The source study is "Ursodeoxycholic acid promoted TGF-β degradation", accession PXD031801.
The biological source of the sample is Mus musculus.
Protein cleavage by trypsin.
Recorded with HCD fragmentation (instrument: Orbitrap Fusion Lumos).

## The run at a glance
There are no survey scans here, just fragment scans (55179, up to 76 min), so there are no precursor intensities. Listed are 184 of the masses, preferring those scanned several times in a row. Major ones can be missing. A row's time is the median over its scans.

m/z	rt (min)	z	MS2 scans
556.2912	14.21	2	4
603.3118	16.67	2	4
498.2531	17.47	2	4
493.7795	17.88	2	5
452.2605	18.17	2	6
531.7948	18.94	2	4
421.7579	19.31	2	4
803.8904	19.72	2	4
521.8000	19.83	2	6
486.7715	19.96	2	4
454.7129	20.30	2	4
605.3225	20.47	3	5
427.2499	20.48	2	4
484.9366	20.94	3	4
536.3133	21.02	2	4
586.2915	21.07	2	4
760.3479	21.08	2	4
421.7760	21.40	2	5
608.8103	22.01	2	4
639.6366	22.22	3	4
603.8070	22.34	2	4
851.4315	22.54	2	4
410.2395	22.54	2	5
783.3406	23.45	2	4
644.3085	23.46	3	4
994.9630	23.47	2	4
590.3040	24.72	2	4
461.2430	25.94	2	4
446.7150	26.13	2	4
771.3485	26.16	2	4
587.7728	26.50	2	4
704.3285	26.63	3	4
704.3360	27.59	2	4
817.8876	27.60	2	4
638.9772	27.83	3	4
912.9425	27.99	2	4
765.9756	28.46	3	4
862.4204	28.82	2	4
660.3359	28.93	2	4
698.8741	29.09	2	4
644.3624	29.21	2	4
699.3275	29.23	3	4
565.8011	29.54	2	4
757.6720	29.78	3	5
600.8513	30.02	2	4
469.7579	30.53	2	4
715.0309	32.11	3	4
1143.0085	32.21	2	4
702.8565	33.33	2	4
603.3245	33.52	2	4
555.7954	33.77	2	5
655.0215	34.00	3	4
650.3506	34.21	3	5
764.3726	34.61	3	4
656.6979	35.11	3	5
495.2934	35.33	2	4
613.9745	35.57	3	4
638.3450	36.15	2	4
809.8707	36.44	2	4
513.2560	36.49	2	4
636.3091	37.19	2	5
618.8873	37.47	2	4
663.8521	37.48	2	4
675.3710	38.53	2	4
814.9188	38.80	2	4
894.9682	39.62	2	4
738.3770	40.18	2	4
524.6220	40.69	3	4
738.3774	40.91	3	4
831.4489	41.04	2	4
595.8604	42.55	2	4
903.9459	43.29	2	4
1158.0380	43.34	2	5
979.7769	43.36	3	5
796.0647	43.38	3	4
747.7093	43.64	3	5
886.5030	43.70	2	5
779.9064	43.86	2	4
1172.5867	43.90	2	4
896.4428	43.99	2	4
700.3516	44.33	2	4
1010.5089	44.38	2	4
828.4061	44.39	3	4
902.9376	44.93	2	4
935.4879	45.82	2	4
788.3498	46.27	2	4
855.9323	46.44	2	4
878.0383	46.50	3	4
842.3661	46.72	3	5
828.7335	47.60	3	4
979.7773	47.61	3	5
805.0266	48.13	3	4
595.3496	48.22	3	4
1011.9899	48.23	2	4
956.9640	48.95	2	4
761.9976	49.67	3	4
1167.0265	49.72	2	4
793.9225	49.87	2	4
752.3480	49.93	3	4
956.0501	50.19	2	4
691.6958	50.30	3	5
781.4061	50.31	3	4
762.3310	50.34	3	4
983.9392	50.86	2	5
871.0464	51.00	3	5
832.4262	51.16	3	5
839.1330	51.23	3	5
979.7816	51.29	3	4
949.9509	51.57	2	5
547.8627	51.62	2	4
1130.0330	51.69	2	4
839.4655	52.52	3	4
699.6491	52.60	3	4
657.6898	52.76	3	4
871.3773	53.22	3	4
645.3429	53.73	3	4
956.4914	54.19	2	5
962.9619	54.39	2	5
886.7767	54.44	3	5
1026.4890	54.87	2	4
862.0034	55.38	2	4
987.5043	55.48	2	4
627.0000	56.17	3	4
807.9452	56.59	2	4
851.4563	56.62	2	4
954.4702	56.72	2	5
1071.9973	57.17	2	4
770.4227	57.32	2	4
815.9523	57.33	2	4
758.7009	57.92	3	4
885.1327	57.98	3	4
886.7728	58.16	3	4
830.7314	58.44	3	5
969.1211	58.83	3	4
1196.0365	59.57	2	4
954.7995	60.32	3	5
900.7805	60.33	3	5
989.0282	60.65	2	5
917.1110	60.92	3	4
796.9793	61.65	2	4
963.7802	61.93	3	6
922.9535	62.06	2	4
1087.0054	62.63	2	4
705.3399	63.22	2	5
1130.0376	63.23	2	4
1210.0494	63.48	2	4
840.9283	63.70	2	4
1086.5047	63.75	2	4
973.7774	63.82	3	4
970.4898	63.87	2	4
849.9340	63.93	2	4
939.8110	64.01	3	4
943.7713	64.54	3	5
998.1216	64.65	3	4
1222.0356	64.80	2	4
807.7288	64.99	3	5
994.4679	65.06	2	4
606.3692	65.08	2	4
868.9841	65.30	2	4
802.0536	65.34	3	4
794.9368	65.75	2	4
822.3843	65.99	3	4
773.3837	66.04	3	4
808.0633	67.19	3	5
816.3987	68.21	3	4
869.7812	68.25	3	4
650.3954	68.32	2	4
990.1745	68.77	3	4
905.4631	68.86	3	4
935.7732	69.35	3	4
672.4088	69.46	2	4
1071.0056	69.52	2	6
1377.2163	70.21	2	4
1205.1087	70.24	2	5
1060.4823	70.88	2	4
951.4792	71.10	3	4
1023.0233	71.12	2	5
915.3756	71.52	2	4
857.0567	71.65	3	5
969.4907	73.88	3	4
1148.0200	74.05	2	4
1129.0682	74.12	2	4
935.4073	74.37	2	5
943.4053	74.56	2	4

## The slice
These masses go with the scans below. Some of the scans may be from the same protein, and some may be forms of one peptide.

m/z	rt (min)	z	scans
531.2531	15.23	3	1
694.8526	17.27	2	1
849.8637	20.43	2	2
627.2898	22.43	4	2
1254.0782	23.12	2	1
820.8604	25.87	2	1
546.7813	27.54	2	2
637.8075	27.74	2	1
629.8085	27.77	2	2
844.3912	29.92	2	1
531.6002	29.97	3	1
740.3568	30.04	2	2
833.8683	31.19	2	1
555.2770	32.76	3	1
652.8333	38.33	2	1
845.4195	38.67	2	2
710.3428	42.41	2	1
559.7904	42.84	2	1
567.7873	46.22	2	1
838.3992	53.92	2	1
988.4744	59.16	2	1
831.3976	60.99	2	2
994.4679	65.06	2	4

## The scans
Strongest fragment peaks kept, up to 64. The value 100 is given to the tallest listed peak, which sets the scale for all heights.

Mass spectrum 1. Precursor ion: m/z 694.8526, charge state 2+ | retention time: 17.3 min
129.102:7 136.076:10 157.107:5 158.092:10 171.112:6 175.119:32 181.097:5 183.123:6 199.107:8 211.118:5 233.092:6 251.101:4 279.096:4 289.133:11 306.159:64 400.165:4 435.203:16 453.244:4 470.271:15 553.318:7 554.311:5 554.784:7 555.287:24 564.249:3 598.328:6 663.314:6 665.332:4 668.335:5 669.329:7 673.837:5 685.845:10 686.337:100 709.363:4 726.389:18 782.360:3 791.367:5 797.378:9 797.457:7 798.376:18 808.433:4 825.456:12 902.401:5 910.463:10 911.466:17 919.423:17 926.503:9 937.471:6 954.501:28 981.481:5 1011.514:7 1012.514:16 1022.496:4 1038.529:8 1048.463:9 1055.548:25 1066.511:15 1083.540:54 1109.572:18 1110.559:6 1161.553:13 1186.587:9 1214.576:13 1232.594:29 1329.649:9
Candidates, best first:
- RALEQQVEEMR (prob. 99%)
Explained peaks: 175.119 (y1); 306.159 (y2); 435.203 (y3); 564.249 (y4); 663.314 (y5); 791.367 (y6); 919.423 (y7); 1048.463 (y8); 1161.553 (y9); 1232.594 (y10); 470.271 (b4); 598.328 (b5); 726.389 (b6); 825.456 (b7); 954.501 (b8); 1083.540 (b9); 1214.576 (b10); 157.107 (y1-H2O); 158.092 (y1-NH3); 289.133 (y2-NH3); 902.401 (y7-NH3); 211.118 (b2-NH3); 453.244 (b4-NH3); 709.363 (b6-NH3); 808.433 (b7-NH3); 937.471 (b8-NH3); 1066.511 (b9-NH3); 797.457 (a7); 926.503 (a8); 1055.548 (a9); 1186.587 (a10); 685.845 (precursor-H2O++); 686.337 (precursor-NH3++)
Another precursor seems to contribute: YDPTIEDSYRK, charge 2, m/z 693.83; its peaks: 279.096 (b2); 668.335 (y5); 797.378 (y6); 910.463 (y7); 1011.514 (y8)

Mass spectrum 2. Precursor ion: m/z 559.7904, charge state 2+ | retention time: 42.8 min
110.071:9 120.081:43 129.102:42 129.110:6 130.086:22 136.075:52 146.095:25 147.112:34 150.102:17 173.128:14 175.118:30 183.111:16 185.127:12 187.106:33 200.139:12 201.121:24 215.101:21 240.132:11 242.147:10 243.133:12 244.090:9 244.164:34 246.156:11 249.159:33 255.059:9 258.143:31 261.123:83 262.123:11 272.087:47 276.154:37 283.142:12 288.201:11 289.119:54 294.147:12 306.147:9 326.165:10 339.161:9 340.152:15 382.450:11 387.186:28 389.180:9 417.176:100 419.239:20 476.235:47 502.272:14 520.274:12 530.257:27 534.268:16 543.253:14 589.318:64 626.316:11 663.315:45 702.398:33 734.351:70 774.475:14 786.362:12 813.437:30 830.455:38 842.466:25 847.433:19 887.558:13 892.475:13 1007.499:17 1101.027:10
Candidates, best first:
- (+26)-FDQLLAEEK (prob. 85%)
Explained peaks: 147.112 (y1); 276.154 (y2); 476.235 (y4); 589.318 (y5); 702.398 (y6); 830.455 (y7); 289.119 (b2); 417.176 (b3); 530.257 (b4); 129.102 (y1-H2O); 130.086 (y1-NH3); 258.143 (y2-H2O); 387.186 (y3-H2O); 813.437 (y7-NH3); 626.316 (b5-NH3); 146.095 (a1); 261.123 (a2); 389.180 (a3); 185.127 (int(LA)); 242.147 (int(QL)); 244.090 (int(DQ)); 120.081 (imm(F))

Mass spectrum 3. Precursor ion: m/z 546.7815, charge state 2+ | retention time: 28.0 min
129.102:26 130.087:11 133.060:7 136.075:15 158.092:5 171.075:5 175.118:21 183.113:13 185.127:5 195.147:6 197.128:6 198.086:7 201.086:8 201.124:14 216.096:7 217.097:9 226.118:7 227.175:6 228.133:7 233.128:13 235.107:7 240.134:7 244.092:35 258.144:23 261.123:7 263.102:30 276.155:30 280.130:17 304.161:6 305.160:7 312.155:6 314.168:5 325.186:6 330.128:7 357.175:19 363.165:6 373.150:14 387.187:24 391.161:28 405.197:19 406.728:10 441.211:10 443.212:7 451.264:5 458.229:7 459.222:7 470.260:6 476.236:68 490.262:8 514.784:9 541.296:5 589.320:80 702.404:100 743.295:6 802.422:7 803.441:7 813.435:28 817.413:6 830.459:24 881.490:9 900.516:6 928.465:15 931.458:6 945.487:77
Against scan 2, the neutral mass is about 26.02 Da lighter. Shared peaks include that scan's y2, y4, y5, y6 and y7. Shifted by that mass: that scan's b2 to 263.102, b3 to 391.161.
Candidates, best first:
- FDQLLAEEK (prob. 99%)
Explained peaks: 276.155 (y2); 405.197 (y3); 476.236 (y4); 589.320 (y5); 702.404 (y6); 830.459 (y7); 945.487 (y8); 263.102 (b2); 391.161 (b3); 817.413 (b7); 129.102 (y1-H2O); 130.087 (y1-NH3); 258.144 (y2-H2O); 387.187 (y3-H2O); 458.229 (y4-H2O); 813.435 (y7-NH3); 406.728 (y7-H2O++); 928.465 (y8-NH3); 373.150 (b3-H2O); 235.107 (a2); 363.165 (a3); 185.127 (int(LA)); 201.086 (int(AE)); 216.096 (int(DQ-CO)); 227.175 (int(LL)); 244.092 (int(DQ)); 314.168 (int(LAE)); 330.128 (int(AEE)); 357.175 (int(DQL)); 443.212 (int(LAEE)); 470.260 (int(DQLL))

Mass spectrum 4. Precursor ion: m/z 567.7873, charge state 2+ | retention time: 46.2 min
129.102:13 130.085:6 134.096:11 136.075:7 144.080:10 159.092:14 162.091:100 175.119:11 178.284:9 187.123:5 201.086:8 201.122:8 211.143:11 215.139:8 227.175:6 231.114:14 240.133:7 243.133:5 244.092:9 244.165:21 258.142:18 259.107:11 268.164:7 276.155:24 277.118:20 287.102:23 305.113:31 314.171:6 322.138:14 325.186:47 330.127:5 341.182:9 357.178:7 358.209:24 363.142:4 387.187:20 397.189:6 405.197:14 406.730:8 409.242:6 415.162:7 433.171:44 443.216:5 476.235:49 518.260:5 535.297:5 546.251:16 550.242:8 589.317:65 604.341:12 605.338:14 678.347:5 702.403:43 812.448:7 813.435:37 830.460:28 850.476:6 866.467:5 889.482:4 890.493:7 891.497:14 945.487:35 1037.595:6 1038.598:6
Against scan 3, the neutral mass is about 42.01 Da heavier. Recurring here: that scan's y2, y3, y4, y5, y6, y7 and y8. Shifted by that mass: scan 3's b2 to 305.113, b3 to 433.171.
Candidates, best first:
- (ac)-FDQLLAEEK (prob. 90%)
Explained peaks: 276.155 (y2); 405.197 (y3); 476.235 (y4); 589.317 (y5); 702.403 (y6); 830.460 (y7); 945.487 (y8); 305.113 (b2); 433.171 (b3); 546.251 (b4); 129.102 (y1-H2O); 130.085 (y1-NH3); 258.142 (y2-H2O); 387.187 (y3-H2O); 812.448 (y7-H2O); 813.435 (y7-NH3); 406.730 (y7-H2O++); 287.102 (b2-H2O); 415.162 (b3-H2O); 162.091 (a1); 277.118 (a2); 518.260 (a4); 201.086 (int(AE)); 227.175 (int(LL)); 244.092 (int(DQ)); 314.171 (int(LAE)); 330.127 (int(AEE)); 357.178 (int(DQL)); 443.216 (int(LAEE))

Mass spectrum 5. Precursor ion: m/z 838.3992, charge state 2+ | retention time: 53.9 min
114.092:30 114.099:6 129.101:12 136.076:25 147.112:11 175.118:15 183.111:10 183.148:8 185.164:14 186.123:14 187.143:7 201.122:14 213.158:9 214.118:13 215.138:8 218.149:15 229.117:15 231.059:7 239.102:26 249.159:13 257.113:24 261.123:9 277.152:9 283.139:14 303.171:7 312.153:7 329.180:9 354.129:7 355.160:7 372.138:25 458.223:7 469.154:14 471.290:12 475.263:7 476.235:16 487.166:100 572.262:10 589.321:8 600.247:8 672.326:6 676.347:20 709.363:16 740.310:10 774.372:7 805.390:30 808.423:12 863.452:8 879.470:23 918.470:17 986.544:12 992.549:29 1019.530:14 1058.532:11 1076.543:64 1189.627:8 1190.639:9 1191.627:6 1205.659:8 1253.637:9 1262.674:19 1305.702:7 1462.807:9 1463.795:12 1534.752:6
Candidates, best first:
- (ac)-VDDDLGTIESLEEAK (prob. 85%)
Explained peaks: 147.112 (y1); 218.149 (y2); 476.235 (y4); 589.321 (y5); 676.347 (y6); 805.390 (y7); 918.470 (y8); 1019.530 (y9); 1076.543 (y10); 1189.627 (y11); 257.113 (b2); 372.138 (b3); 487.166 (b4); 600.247 (b5); 129.101 (y1-H2O); 201.122 (y2-NH3); 329.180 (y3-H2O); 458.223 (y4-H2O); 1058.532 (y10-H2O); 239.102 (b2-H2O); 354.129 (b3-H2O); 469.154 (b4-H2O); 740.310 (b7-H2O); 114.092 (a1); 229.117 (a2); 187.143 (int(TI-CO)); 215.138 (int(TI)); 231.059 (int(DD)); 1190.639 (y11 13C)

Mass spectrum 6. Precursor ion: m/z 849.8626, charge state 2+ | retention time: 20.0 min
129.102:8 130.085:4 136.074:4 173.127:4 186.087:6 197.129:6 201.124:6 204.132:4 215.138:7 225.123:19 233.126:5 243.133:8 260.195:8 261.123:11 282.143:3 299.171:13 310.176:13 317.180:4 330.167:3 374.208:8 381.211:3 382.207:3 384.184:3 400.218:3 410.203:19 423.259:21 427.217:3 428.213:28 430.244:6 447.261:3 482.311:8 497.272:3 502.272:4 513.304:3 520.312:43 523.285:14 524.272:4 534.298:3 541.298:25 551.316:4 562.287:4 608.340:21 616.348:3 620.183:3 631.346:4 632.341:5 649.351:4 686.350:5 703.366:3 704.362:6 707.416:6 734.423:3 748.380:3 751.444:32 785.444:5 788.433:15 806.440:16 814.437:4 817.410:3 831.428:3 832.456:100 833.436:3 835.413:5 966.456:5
Candidates, best first:
- (ac)-ADM(ox)EDLMSSKDDVGK (prob. 35%)
Explained peaks: 204.132 (y2); 748.380 (y7); 835.413 (y8); 966.456 (y9); 620.183 (b5); 129.102 (y1-H2O); 130.085 (y1-NH3); 400.218 (y4-H2O)

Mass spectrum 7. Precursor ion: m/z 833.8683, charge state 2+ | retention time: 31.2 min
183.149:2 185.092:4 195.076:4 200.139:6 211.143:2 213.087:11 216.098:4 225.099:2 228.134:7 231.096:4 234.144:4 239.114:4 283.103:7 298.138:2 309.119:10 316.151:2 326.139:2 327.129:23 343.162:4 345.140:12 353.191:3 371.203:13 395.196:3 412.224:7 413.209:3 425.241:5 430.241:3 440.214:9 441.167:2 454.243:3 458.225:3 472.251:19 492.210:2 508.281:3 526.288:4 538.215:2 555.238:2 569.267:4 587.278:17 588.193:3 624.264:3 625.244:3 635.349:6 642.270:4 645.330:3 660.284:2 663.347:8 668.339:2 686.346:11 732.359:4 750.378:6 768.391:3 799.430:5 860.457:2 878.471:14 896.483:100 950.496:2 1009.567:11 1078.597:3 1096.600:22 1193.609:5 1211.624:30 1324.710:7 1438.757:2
Candidates, best first: no peptide assigned

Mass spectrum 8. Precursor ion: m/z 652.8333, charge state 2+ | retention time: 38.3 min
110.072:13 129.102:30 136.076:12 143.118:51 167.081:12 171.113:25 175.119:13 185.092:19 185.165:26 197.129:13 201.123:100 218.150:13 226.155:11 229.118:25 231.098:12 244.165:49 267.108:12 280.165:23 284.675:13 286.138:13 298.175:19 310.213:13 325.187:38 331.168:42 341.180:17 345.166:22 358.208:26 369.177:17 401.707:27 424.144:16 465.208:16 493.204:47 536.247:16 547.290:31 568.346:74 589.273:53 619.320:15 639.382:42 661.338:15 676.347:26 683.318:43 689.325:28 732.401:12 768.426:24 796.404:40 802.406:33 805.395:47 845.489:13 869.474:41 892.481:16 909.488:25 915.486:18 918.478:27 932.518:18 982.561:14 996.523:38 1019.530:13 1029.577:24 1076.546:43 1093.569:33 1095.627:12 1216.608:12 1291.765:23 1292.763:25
Relative to scan 5, the neutral mass is about 371.13 Da lighter. Shared peaks include that scan's y2, y6, y7, y8, y9 and y10. Moved by the same mass: scan 5's b5 to 229.118 (b2 here).
Candidates, best first:
- DLGTIESLEEAK (prob. 99%)
Explained peaks: 218.150 (y2); 676.347 (y6); 805.395 (y7); 918.478 (y8); 1019.530 (y9); 1076.546 (y10); 229.118 (b2); 286.138 (b3); 129.102 (y1-H2O); 369.177 (b4-H2O); 201.123 (a2)

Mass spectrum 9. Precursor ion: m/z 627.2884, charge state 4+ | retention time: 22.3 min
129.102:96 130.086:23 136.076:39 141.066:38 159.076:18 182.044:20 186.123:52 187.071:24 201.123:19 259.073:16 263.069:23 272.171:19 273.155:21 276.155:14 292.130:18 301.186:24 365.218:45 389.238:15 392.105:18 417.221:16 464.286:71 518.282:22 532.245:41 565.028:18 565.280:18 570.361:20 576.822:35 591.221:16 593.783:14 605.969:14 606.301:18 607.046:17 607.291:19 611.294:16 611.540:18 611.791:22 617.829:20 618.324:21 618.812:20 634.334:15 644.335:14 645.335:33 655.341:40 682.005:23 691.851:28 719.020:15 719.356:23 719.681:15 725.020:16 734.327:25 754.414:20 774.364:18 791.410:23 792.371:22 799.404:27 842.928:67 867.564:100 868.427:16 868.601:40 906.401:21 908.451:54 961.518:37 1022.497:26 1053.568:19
Candidates, best first:
- ADM(ox)EDLMSSKDDVGKNVHELEK (prob. 95%)
- ADMEDLM(ox)SSKDDVGKNVHELEK (prob. 5%)
Explained peaks under the best match: 276.155 (y2); 389.238 (y3); 518.282 (y4); 655.341 (y5); 754.414 (y6); 1053.568 (y9); 576.822 (y10++); 634.334 (y11++); 691.851 (y12++); 799.404 (y14++); 842.928 (y15++); 908.451 (y16++); 605.969 (y16+++); 1022.497 (y18++); 682.005 (y18+++); 725.020 (y19+++); 187.071 (b2); 129.102 (y1-H2O); 130.086 (y1-NH3); 159.076 (a2); 611.294 (precursor-CH4SO++++); 606.301 (y16+++ 13C); 611.540 (precursor-CH4SO++++ 13C); 611.791 (precursor-CH4SO++++ 13C2)

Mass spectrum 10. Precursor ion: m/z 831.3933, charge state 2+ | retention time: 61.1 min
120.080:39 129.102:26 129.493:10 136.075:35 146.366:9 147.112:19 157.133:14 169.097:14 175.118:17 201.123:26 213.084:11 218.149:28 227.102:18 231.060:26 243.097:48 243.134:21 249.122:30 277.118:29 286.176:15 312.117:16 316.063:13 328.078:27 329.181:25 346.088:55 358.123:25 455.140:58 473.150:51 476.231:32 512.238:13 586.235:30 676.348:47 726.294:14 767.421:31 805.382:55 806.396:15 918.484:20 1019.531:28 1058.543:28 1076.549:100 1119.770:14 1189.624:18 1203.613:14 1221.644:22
Relative to scan 5, this peptide measures about 14.01 Da lighter. The peaks in common include scan 5's y2, y4, y6, y7, y8, y9, y10 and y11. Moved by the same mass: that scan's b2 to 243.097, b3 to 358.123, b4 to 473.150, b5 to 586.235.
Candidates, best first:
- (fo)-VDDDLGTIESLEEAK (prob. 85%)
Explained peaks: 147.112 (y1); 218.149 (y2); 476.231 (y4); 676.348 (y6); 805.382 (y7); 918.484 (y8); 1019.531 (y9); 1076.549 (y10); 1189.624 (y11); 243.097 (b2); 358.123 (b3); 473.150 (b4); 586.235 (b5); 129.102 (y1-H2O); 201.123 (y2-NH3); 329.181 (y3-H2O); 1058.543 (y10-H2O); 455.140 (b4-H2O); 726.294 (b7-H2O); 231.060 (int(DD)); 243.134 (int(IE)); 346.088 (int(DDD))

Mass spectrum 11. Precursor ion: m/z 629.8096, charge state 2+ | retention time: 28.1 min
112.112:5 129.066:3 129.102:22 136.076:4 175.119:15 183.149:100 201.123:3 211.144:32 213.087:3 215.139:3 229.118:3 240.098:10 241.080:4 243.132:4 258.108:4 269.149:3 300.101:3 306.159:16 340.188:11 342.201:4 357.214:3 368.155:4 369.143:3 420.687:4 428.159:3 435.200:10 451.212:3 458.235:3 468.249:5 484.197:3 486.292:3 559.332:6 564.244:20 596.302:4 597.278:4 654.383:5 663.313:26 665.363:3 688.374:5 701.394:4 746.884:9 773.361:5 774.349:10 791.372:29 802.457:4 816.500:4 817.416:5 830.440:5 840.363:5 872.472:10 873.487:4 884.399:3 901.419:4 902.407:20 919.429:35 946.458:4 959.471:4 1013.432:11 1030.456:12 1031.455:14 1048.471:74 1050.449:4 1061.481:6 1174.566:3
Compared with scan 1, this peptide measures about 130.09 Da lighter. Recurring here: scan 1's y1, y2, y3, y4, y5, y6, y7 and y8. Moved by the same mass: that scan's b4 to 340.188 (b3 here), b5 to 468.249 (b4 here), b6 to 596.302 (b5 here).
Candidates, best first:
- (+26)-ALEQQVEEMR (prob. 80%)
Explained peaks: 175.119 (y1); 306.159 (y2); 435.200 (y3); 564.244 (y4); 663.313 (y5); 791.372 (y6); 919.429 (y7); 1048.471 (y8); 211.144 (b2); 340.188 (b3); 468.249 (b4); 596.302 (b5); 773.361 (y6-H2O); 774.349 (y6-NH3); 901.419 (y7-H2O); 902.407 (y7-NH3); 1030.456 (y8-H2O); 1031.455 (y8-NH3); 183.149 (a2); 201.123 (int(VE-CO)); 215.139 (int(LE-CO)); 229.118 (int(VE)); 240.098 (int(EQ-H2O)); 243.132 (int(LE)); 258.108 (int(EQ))

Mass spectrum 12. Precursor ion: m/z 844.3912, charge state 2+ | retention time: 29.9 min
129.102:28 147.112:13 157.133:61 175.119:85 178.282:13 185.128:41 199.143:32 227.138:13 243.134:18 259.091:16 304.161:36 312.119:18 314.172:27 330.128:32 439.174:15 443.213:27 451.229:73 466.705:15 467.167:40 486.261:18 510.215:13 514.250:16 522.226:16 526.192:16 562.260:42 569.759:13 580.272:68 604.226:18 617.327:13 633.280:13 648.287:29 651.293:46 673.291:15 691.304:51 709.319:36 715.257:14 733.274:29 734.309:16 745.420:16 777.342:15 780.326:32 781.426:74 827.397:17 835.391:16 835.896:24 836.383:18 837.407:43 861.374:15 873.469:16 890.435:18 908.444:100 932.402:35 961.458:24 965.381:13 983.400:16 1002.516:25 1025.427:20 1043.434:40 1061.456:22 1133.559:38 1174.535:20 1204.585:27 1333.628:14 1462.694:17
Candidates, best first:
- ALEEALEAKEEFER with an aluminium ion in place of three protons (+23.958 Da); the site is not settled (prob. 90%)
Explained peaks: 175.119 (y1); 304.161 (y2); 451.229 (y3); 580.272 (y4); 709.319 (y5); 837.407 (y6); 908.444 (y7); 1061.456 (y8); 1174.535 (y9); 185.128 (b2); 314.172 (b3); 443.213 (b4); 514.250 (b5); 780.326 (b7); 562.260 (y4-H2O); 691.304 (y5-H2O); 890.435 (y7-H2O); 1043.434 (y8-H2O); 522.226 (y8-H2O++); 961.458 (b9-H2O); 157.133 (a2); 835.391 (precursor-H2O++); 243.134 (int(LE)); 259.091 (int(EE)); 312.119 (int(EEA-H2O)); 330.128 (int(EEA)); 835.896 (precursor-H2O++ 13C)

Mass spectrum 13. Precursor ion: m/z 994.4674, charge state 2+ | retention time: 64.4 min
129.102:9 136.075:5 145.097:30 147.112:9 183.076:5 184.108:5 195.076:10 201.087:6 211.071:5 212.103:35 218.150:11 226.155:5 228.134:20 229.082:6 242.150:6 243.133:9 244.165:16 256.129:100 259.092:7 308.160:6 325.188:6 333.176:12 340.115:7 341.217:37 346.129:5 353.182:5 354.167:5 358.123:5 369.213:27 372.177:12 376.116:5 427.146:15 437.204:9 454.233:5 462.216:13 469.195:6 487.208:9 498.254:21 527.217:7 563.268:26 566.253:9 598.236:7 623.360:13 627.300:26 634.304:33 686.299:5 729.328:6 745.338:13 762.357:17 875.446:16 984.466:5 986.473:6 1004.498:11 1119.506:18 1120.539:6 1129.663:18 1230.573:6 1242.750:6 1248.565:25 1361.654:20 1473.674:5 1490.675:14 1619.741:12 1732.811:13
Candidates, best first:
- (+26)-TQLEELEDELQATEDAK (prob. 80%)
Explained peaks: 147.112 (y1); 218.150 (y2); 333.176 (y3); 462.216 (y4); 563.268 (y5); 634.304 (y6); 762.357 (y7); 875.446 (y8); 1004.498 (y9); 1119.506 (y10); 1248.565 (y11); 1361.654 (y12); 1490.675 (y13); 1619.741 (y14); 1732.811 (y15); 256.129 (b2); 369.213 (b3); 498.254 (b4); 627.300 (b5); 984.466 (b8); 129.102 (y1-H2O); 745.338 (y7-NH3); 986.473 (y9-H2O); 1473.674 (y13-NH3); 228.134 (a2); 341.217 (a3); 242.150 (int(QL)); 243.133 (int(LE)); 259.092 (int(EE)); 354.167 (int(LEE-H2O)); 372.177 (int(LEE))

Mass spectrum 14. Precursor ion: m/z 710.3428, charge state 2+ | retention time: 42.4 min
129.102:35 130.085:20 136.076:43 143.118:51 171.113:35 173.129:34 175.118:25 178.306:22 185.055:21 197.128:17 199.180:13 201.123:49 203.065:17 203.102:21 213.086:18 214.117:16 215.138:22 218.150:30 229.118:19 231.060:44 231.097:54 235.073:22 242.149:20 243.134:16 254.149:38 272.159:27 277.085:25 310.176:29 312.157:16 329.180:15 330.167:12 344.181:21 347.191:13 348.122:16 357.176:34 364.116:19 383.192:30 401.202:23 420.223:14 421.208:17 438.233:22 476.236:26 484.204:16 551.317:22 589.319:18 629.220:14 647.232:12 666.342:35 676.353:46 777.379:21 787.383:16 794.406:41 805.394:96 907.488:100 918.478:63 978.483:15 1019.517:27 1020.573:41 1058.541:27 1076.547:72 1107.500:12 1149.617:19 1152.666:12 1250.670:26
Compared with scan 8, the neutral mass is about 115.02 Da heavier. Shared peaks include that scan's y2, y6, y7, y8, y9 and y10.
Candidates, best first:
- DDLGTIESLEEAK (prob. 99%)
Explained peaks: 218.150 (y2); 347.191 (y3); 476.236 (y4); 589.319 (y5); 676.353 (y6); 805.394 (y7); 918.478 (y8); 1019.517 (y9); 1076.547 (y10); 231.060 (b2); 129.102 (y1-H2O); 130.085 (y1-NH3); 201.123 (y2-NH3); 329.180 (y3-H2O); 330.167 (y3-NH3); 787.383 (y7-H2O); 1058.541 (y10-H2O); 484.204 (b5-H2O); 203.065 (a2); 254.149 (int(LGT-H2O)); 272.159 (int(LGT)); 344.181 (int(TIE)); 401.202 (int(GTIE))

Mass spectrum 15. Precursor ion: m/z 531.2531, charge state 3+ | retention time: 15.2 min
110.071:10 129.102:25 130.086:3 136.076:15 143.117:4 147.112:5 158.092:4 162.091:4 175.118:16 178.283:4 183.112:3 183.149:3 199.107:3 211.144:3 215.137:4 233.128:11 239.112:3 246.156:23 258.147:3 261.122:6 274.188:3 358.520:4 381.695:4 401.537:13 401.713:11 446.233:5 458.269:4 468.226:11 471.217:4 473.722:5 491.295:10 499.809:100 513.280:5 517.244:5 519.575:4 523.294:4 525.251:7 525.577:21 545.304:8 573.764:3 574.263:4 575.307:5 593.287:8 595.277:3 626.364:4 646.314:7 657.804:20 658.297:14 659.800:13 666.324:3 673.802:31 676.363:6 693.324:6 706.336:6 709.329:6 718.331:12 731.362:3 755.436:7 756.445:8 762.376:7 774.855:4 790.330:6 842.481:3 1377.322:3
Candidates, best first:
- (+26)-YAEERDRAEAEAR (prob. 85%)
Explained peaks: 175.118 (y1); 246.156 (y2); 446.233 (y4); 646.314 (y6); 401.713 (y7++); 666.324 (y11++); 468.226 (y12+++); 261.122 (b2); 790.330 (b6); 473.722 (b7++); 573.764 (b9++); 673.802 (b11++); 709.329 (b12++); 158.092 (y1-NH3); 593.287 (y10-NH3++); 657.804 (y11-NH3++); 693.324 (y12-NH3++); 162.091 (a1); 233.128 (a2); 525.251 (precursor-H2O+++); 525.577 (precursor-NH3+++); 136.076 (imm(Y)); 574.263 (b9++ 13C)

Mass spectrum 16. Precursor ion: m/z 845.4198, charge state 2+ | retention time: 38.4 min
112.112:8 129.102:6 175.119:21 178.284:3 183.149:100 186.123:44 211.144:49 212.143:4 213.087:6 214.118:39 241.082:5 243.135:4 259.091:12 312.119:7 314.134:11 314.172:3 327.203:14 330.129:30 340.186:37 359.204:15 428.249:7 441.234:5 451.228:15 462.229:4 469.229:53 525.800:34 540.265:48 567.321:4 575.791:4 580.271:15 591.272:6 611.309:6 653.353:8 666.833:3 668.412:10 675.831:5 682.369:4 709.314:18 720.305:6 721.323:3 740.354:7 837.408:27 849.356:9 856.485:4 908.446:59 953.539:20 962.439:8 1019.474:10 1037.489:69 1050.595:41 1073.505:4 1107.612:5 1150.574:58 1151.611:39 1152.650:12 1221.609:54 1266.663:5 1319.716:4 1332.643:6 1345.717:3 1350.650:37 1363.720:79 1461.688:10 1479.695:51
Compared with scan 12, this peptide measures about 2.06 Da heavier. Shared peaks include that scan's y1, y3, y4, y5, y6 and y7.
Candidates, best first:
- (+26)-ALEEALEAKEEFER (prob. 85%)
Explained peaks: 175.119 (y1); 451.228 (y3); 580.271 (y4); 709.314 (y5); 837.408 (y6); 908.446 (y7); 1037.489 (y8); 1150.574 (y9); 575.791 (y9++); 1221.609 (y10); 611.309 (y10++); 1350.650 (y11); 675.831 (y11++); 1479.695 (y12); 740.354 (y12++); 211.144 (b2); 340.186 (b3); 469.229 (b4); 540.265 (b5); 653.353 (b6); 1019.474 (y8-H2O); 1332.643 (y11-H2O); 1461.688 (y12-H2O); 183.149 (a2); 441.234 (a4); 241.082 (int(EE-H2O)); 243.135 (int(LE)); 259.091 (int(EE)); 312.119 (int(EEA-H2O)); 314.172 (int(EAL)); 330.129 (int(EEA))

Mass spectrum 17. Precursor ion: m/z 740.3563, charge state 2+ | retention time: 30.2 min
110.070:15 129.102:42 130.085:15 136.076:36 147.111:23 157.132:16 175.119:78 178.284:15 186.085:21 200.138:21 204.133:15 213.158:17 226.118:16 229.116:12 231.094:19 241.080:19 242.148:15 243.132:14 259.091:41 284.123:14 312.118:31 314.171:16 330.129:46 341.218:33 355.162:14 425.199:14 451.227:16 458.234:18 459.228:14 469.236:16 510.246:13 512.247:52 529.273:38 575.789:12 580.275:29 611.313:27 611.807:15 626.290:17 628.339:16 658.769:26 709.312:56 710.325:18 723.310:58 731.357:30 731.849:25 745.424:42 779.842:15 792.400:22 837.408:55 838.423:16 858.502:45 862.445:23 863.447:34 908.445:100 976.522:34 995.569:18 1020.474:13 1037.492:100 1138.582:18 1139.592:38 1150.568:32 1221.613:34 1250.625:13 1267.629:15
Compared with scan 12, the neutral mass is about 208.07 Da lighter. Shared peaks include that scan's y1, y3, y4, y5, y6 and y7.
Candidates, best first:
- EEALEAKEEFER (prob. 99%)
Explained peaks: 175.119 (y1); 451.227 (y3); 580.275 (y4); 709.312 (y5); 837.408 (y6); 908.445 (y7); 1037.492 (y8); 1150.568 (y9); 575.789 (y9++); 1221.613 (y10); 611.313 (y10++); 259.091 (b2); 330.129 (b3); 1020.474 (y8-NH3); 510.246 (y8-H2O++); 241.080 (b2-H2O); 312.118 (b3-H2O); 425.199 (b4-H2O); 231.094 (a2); 731.357 (precursor-H2O++); 731.849 (precursor-NH3++); 200.138 (int(AK)); 243.132 (int(LE)); 314.171 (int(EAL))

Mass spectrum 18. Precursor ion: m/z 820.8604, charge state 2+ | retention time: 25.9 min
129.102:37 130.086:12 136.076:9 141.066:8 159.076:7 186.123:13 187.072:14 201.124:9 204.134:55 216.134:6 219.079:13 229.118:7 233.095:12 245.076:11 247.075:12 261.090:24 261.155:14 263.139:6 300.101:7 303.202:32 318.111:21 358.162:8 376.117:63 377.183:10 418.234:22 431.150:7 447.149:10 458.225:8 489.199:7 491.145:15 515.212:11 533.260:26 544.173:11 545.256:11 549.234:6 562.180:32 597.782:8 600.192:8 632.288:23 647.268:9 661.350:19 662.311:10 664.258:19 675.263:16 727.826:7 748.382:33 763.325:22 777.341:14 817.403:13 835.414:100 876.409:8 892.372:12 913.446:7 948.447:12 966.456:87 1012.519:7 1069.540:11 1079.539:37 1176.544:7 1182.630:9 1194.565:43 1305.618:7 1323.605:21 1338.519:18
Candidates, best first:
- ADMEDLMSSKDDVGK (prob. 99%)
Explained peaks: 204.134 (y2); 303.202 (y3); 418.234 (y4); 533.260 (y5); 661.350 (y6); 748.382 (y7); 835.414 (y8); 966.456 (y9); 1079.539 (y10); 1194.565 (y11); 597.782 (y11++); 1323.605 (y12); 662.311 (y12++); 727.826 (y13++); 187.072 (b2); 318.111 (b3); 447.149 (b4); 562.180 (b5); 675.263 (b6); 1338.519 (b12); 129.102 (y1-H2O); 130.086 (y1-NH3); 186.123 (y2-H2O); 817.403 (y8-H2O); 948.447 (y9-H2O); 1176.544 (y11-H2O); 300.101 (b3-H2O); 544.173 (b5-H2O); 159.076 (a2); 647.268 (a6); 201.124 (int(DL-CO)); 216.134 (int(SK)); 219.079 (int(MS)); 229.118 (int(DL)); 233.095 (int(ME-CO)); 245.076 (int(ED)); 247.075 (int(DM)); 261.090 (int(ME)); 358.162 (int(EDL)); 376.117 (int(DME)); 458.225 (int(KDDV)); 489.199 (int(MEDL)); 491.145 (int(DMED))

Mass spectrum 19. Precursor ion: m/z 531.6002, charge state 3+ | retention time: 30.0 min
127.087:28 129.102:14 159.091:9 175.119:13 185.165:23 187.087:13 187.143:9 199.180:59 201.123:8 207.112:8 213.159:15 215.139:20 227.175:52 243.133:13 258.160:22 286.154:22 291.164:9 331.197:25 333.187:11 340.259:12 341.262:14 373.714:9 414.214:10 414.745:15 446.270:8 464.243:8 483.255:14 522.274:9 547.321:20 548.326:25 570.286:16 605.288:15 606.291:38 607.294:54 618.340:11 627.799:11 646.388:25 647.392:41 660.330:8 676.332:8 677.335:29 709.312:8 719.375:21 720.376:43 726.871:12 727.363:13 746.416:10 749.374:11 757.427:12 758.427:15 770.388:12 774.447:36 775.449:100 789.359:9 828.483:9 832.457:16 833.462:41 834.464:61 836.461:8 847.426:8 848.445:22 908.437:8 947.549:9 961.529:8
Candidates, best first:
- LEEALEAKEEFER (prob. 30%)
Explained peaks: 175.119 (y1); 709.312 (y5); 908.437 (y7); 243.133 (b2); 286.154 (y2-H2O); 215.139 (a2)

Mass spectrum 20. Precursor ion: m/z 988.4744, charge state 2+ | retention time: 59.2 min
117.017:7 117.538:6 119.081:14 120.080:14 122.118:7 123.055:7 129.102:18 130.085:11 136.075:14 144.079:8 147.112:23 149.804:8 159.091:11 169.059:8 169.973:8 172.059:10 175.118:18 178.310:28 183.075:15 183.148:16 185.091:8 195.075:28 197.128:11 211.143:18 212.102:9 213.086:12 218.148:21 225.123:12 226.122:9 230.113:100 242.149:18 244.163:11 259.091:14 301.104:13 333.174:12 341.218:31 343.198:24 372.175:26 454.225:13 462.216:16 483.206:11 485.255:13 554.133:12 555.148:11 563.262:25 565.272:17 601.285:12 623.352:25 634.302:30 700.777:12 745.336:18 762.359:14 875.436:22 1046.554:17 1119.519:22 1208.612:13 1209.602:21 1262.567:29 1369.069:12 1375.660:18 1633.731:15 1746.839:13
Candidates, best first:
- TQLEELE(me)DELQATEDAK (prob. 80%)
Explained peaks: 147.112 (y1); 218.148 (y2); 333.174 (y3); 462.216 (y4); 563.262 (y5); 634.302 (y6); 762.359 (y7); 875.436 (y8); 1119.519 (y10); 1262.567 (y11); 1375.660 (y12); 1633.731 (y14); 1746.839 (y15); 230.113 (b2); 343.198 (b3); 601.285 (b5); 129.102 (y1-H2O); 130.085 (y1-NH3); 745.336 (y7-NH3); 212.102 (b2-H2O); 213.086 (b2-NH3); 454.225 (b4-H2O); 242.149 (int(QL)); 259.091 (int(EE)); 372.175 (int(LEE)); 485.255 (int(LEEL))

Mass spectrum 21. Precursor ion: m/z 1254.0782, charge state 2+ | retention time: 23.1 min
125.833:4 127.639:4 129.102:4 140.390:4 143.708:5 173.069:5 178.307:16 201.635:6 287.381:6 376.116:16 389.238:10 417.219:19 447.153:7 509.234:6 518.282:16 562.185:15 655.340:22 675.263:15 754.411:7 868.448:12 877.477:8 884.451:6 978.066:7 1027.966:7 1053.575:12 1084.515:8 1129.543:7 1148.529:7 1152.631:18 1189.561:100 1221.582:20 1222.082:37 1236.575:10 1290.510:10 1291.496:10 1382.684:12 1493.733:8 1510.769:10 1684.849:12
Candidates, best first:
- ADMEDLM(ox)SSKDDVGKNVHELEK via the M+1 peak (prob. 99%)
Explained peaks: 389.238 (y3); 518.282 (y4); 655.340 (y5); 754.411 (y6); 868.448 (y7); 1053.575 (y9); 1152.631 (y10); 1382.684 (y12); 1510.769 (y13); 1684.849 (y15); 447.153 (b4); 562.185 (b5); 675.263 (b6); 129.102 (y1-H2O); 1290.510 (b12-CH4SO); 376.116 (int(DME)); 509.234 (int(HELE))

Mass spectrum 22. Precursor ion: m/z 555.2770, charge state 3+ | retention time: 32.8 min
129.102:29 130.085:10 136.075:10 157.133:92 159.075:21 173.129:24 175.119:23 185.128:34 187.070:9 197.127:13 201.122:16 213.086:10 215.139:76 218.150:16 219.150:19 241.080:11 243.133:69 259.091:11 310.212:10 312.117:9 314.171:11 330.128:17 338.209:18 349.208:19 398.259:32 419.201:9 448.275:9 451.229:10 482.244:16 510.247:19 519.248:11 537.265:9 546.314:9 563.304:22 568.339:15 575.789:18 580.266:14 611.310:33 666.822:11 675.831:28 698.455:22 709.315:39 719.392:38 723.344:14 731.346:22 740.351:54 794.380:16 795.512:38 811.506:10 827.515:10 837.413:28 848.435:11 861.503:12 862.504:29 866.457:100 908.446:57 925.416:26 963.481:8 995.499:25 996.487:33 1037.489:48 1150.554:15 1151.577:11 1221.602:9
Relative to scan 12, the neutral mass is about 23.96 Da lighter. Shared peaks include scan 12's b2, b3, y1, y3, y4, y5, y6 and y7. Moved by the same mass: that scan's y8 to 1037.489.
Candidates, best first:
- ALEEALEAKEEFER (prob. 99%)
Explained peaks: 175.119 (y1); 451.229 (y3); 580.266 (y4); 709.315 (y5); 837.413 (y6); 908.446 (y7); 1037.489 (y8); 519.248 (y8++); 575.789 (y9++); 1221.602 (y10); 611.310 (y10++); 675.831 (y11++); 740.351 (y12++); 185.128 (b2); 314.171 (b3); 510.247 (y8-H2O++); 666.822 (y11-H2O++); 731.346 (y12-H2O++); 157.133 (a2); 312.117 (int(EEA-H2O)); 330.128 (int(EEA))
Another precursor seems to contribute: IEFGVDVTTK, charge 2, m/z 554.80; its peaks: 243.133 (b2); 349.208 (y3); 448.275 (y4); 563.304 (y5); 719.392 (y7); 866.457 (y8); 995.499 (y9)

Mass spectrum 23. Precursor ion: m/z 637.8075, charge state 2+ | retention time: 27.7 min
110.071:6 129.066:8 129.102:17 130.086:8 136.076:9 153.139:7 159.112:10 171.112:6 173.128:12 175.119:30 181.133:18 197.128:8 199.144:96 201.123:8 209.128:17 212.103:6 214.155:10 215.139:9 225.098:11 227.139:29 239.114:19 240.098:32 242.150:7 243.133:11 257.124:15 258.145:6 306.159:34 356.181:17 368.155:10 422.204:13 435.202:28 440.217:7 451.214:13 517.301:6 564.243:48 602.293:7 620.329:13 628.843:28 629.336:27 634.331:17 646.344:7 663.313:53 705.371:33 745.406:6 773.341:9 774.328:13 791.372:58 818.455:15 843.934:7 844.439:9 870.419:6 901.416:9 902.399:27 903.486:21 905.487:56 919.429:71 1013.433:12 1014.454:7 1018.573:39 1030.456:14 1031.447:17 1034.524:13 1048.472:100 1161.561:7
Compared with scan 1, this peptide measures about 114.09 Da lighter. Recurring here: that scan's y2, y3, y4, y5, y6, y7, y8 and y9. Shifted by that mass: scan 1's b4 to 356.181 (b3 here).
Candidates, best first:
- (ac)-ALEQQVEEMR (prob. 85%)
Explained peaks: 175.119 (y1); 306.159 (y2); 435.202 (y3); 564.243 (y4); 663.313 (y5); 791.372 (y6); 919.429 (y7); 1048.472 (y8); 1161.561 (y9); 227.139 (b2); 356.181 (b3); 901.416 (y7-H2O); 902.399 (y7-NH3); 451.214 (y7-H2O++); 1030.456 (y8-H2O); 1031.447 (y8-NH3); 209.128 (b2-H2O); 199.144 (a2); 215.139 (int(LE-CO)); 243.133 (int(LE)); 257.124 (int(QQ))

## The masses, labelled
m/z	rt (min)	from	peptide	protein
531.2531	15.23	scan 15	(+26)-YAEERDRAEAEAR	Myh10 (or a close relative)
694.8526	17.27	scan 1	RALEQQVEEMR	Myh10
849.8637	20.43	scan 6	(ac)-ADM(ox)EDLMSSKDDVGK (only a guess)	Myh10, if the peptide is right
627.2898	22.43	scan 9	ADM(ox)EDLMSSKDDVGKNVHELEK (site uncertain)	Myh10
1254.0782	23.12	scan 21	ADMEDLM(ox)SSKDDVGKNVHELEK via the M+1 peak	Myh10
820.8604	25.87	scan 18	ADMEDLMSSKDDVGK	Myh10
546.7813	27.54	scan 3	FDQLLAEEK	Myh10 (or a close relative)
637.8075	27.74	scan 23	(ac)-ALEQQVEEMR	Myh10
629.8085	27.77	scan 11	(+26)-ALEQQVEEMR (uncertain)	Myh10, if the peptide is right
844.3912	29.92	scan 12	ALEEALEAKEEFER with an aluminium ion in place of three protons (+23.958 Da); the site is not settled	Myh10
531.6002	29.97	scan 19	LEEALEAKEEFER (only a guess)	Myh10, if the peptide is right
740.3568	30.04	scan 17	EEALEAKEEFER	Myh10
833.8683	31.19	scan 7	unknown	-
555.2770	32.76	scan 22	ALEEALEAKEEFER	Myh10
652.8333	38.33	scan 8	DLGTIESLEEAK	Myh10
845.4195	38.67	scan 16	(+26)-ALEEALEAKEEFER	Myh10
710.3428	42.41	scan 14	DDLGTIESLEEAK	Myh10
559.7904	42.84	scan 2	(+26)-FDQLLAEEK	Myh10 (or a close relative)
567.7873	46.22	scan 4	(ac)-FDQLLAEEK	Myh10 (or a close relative)
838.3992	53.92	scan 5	(ac)-VDDDLGTIESLEEAK	Myh10
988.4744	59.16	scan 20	TQLEELE(me)DELQATEDAK (uncertain)	Myh10 (or a close relative), if the peptide is right
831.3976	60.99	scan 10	(fo)-VDDDLGTIESLEEAK	Myh10
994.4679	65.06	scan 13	(+26)-TQLEELEDELQATEDAK (uncertain)	Myh10 (or a close relative), if the peptide is right

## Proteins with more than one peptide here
- Scans 1, 2, 3, 4, 5, 8, 9, 10, 12, 14, 15, 16, 17, 18, 21, 22 and 23: 11 peptides of Myosin-10 (Myh10, Q61879). These scans cover residues 1380-1394, 1453-1461, 1467-1479, 1491-1504, 1511-1532 and 1535-1545 of its 1976 residues. 2 of the peptides could also come from a close relative. Scans 6, 11, 13, 19 and 20 may belong here too.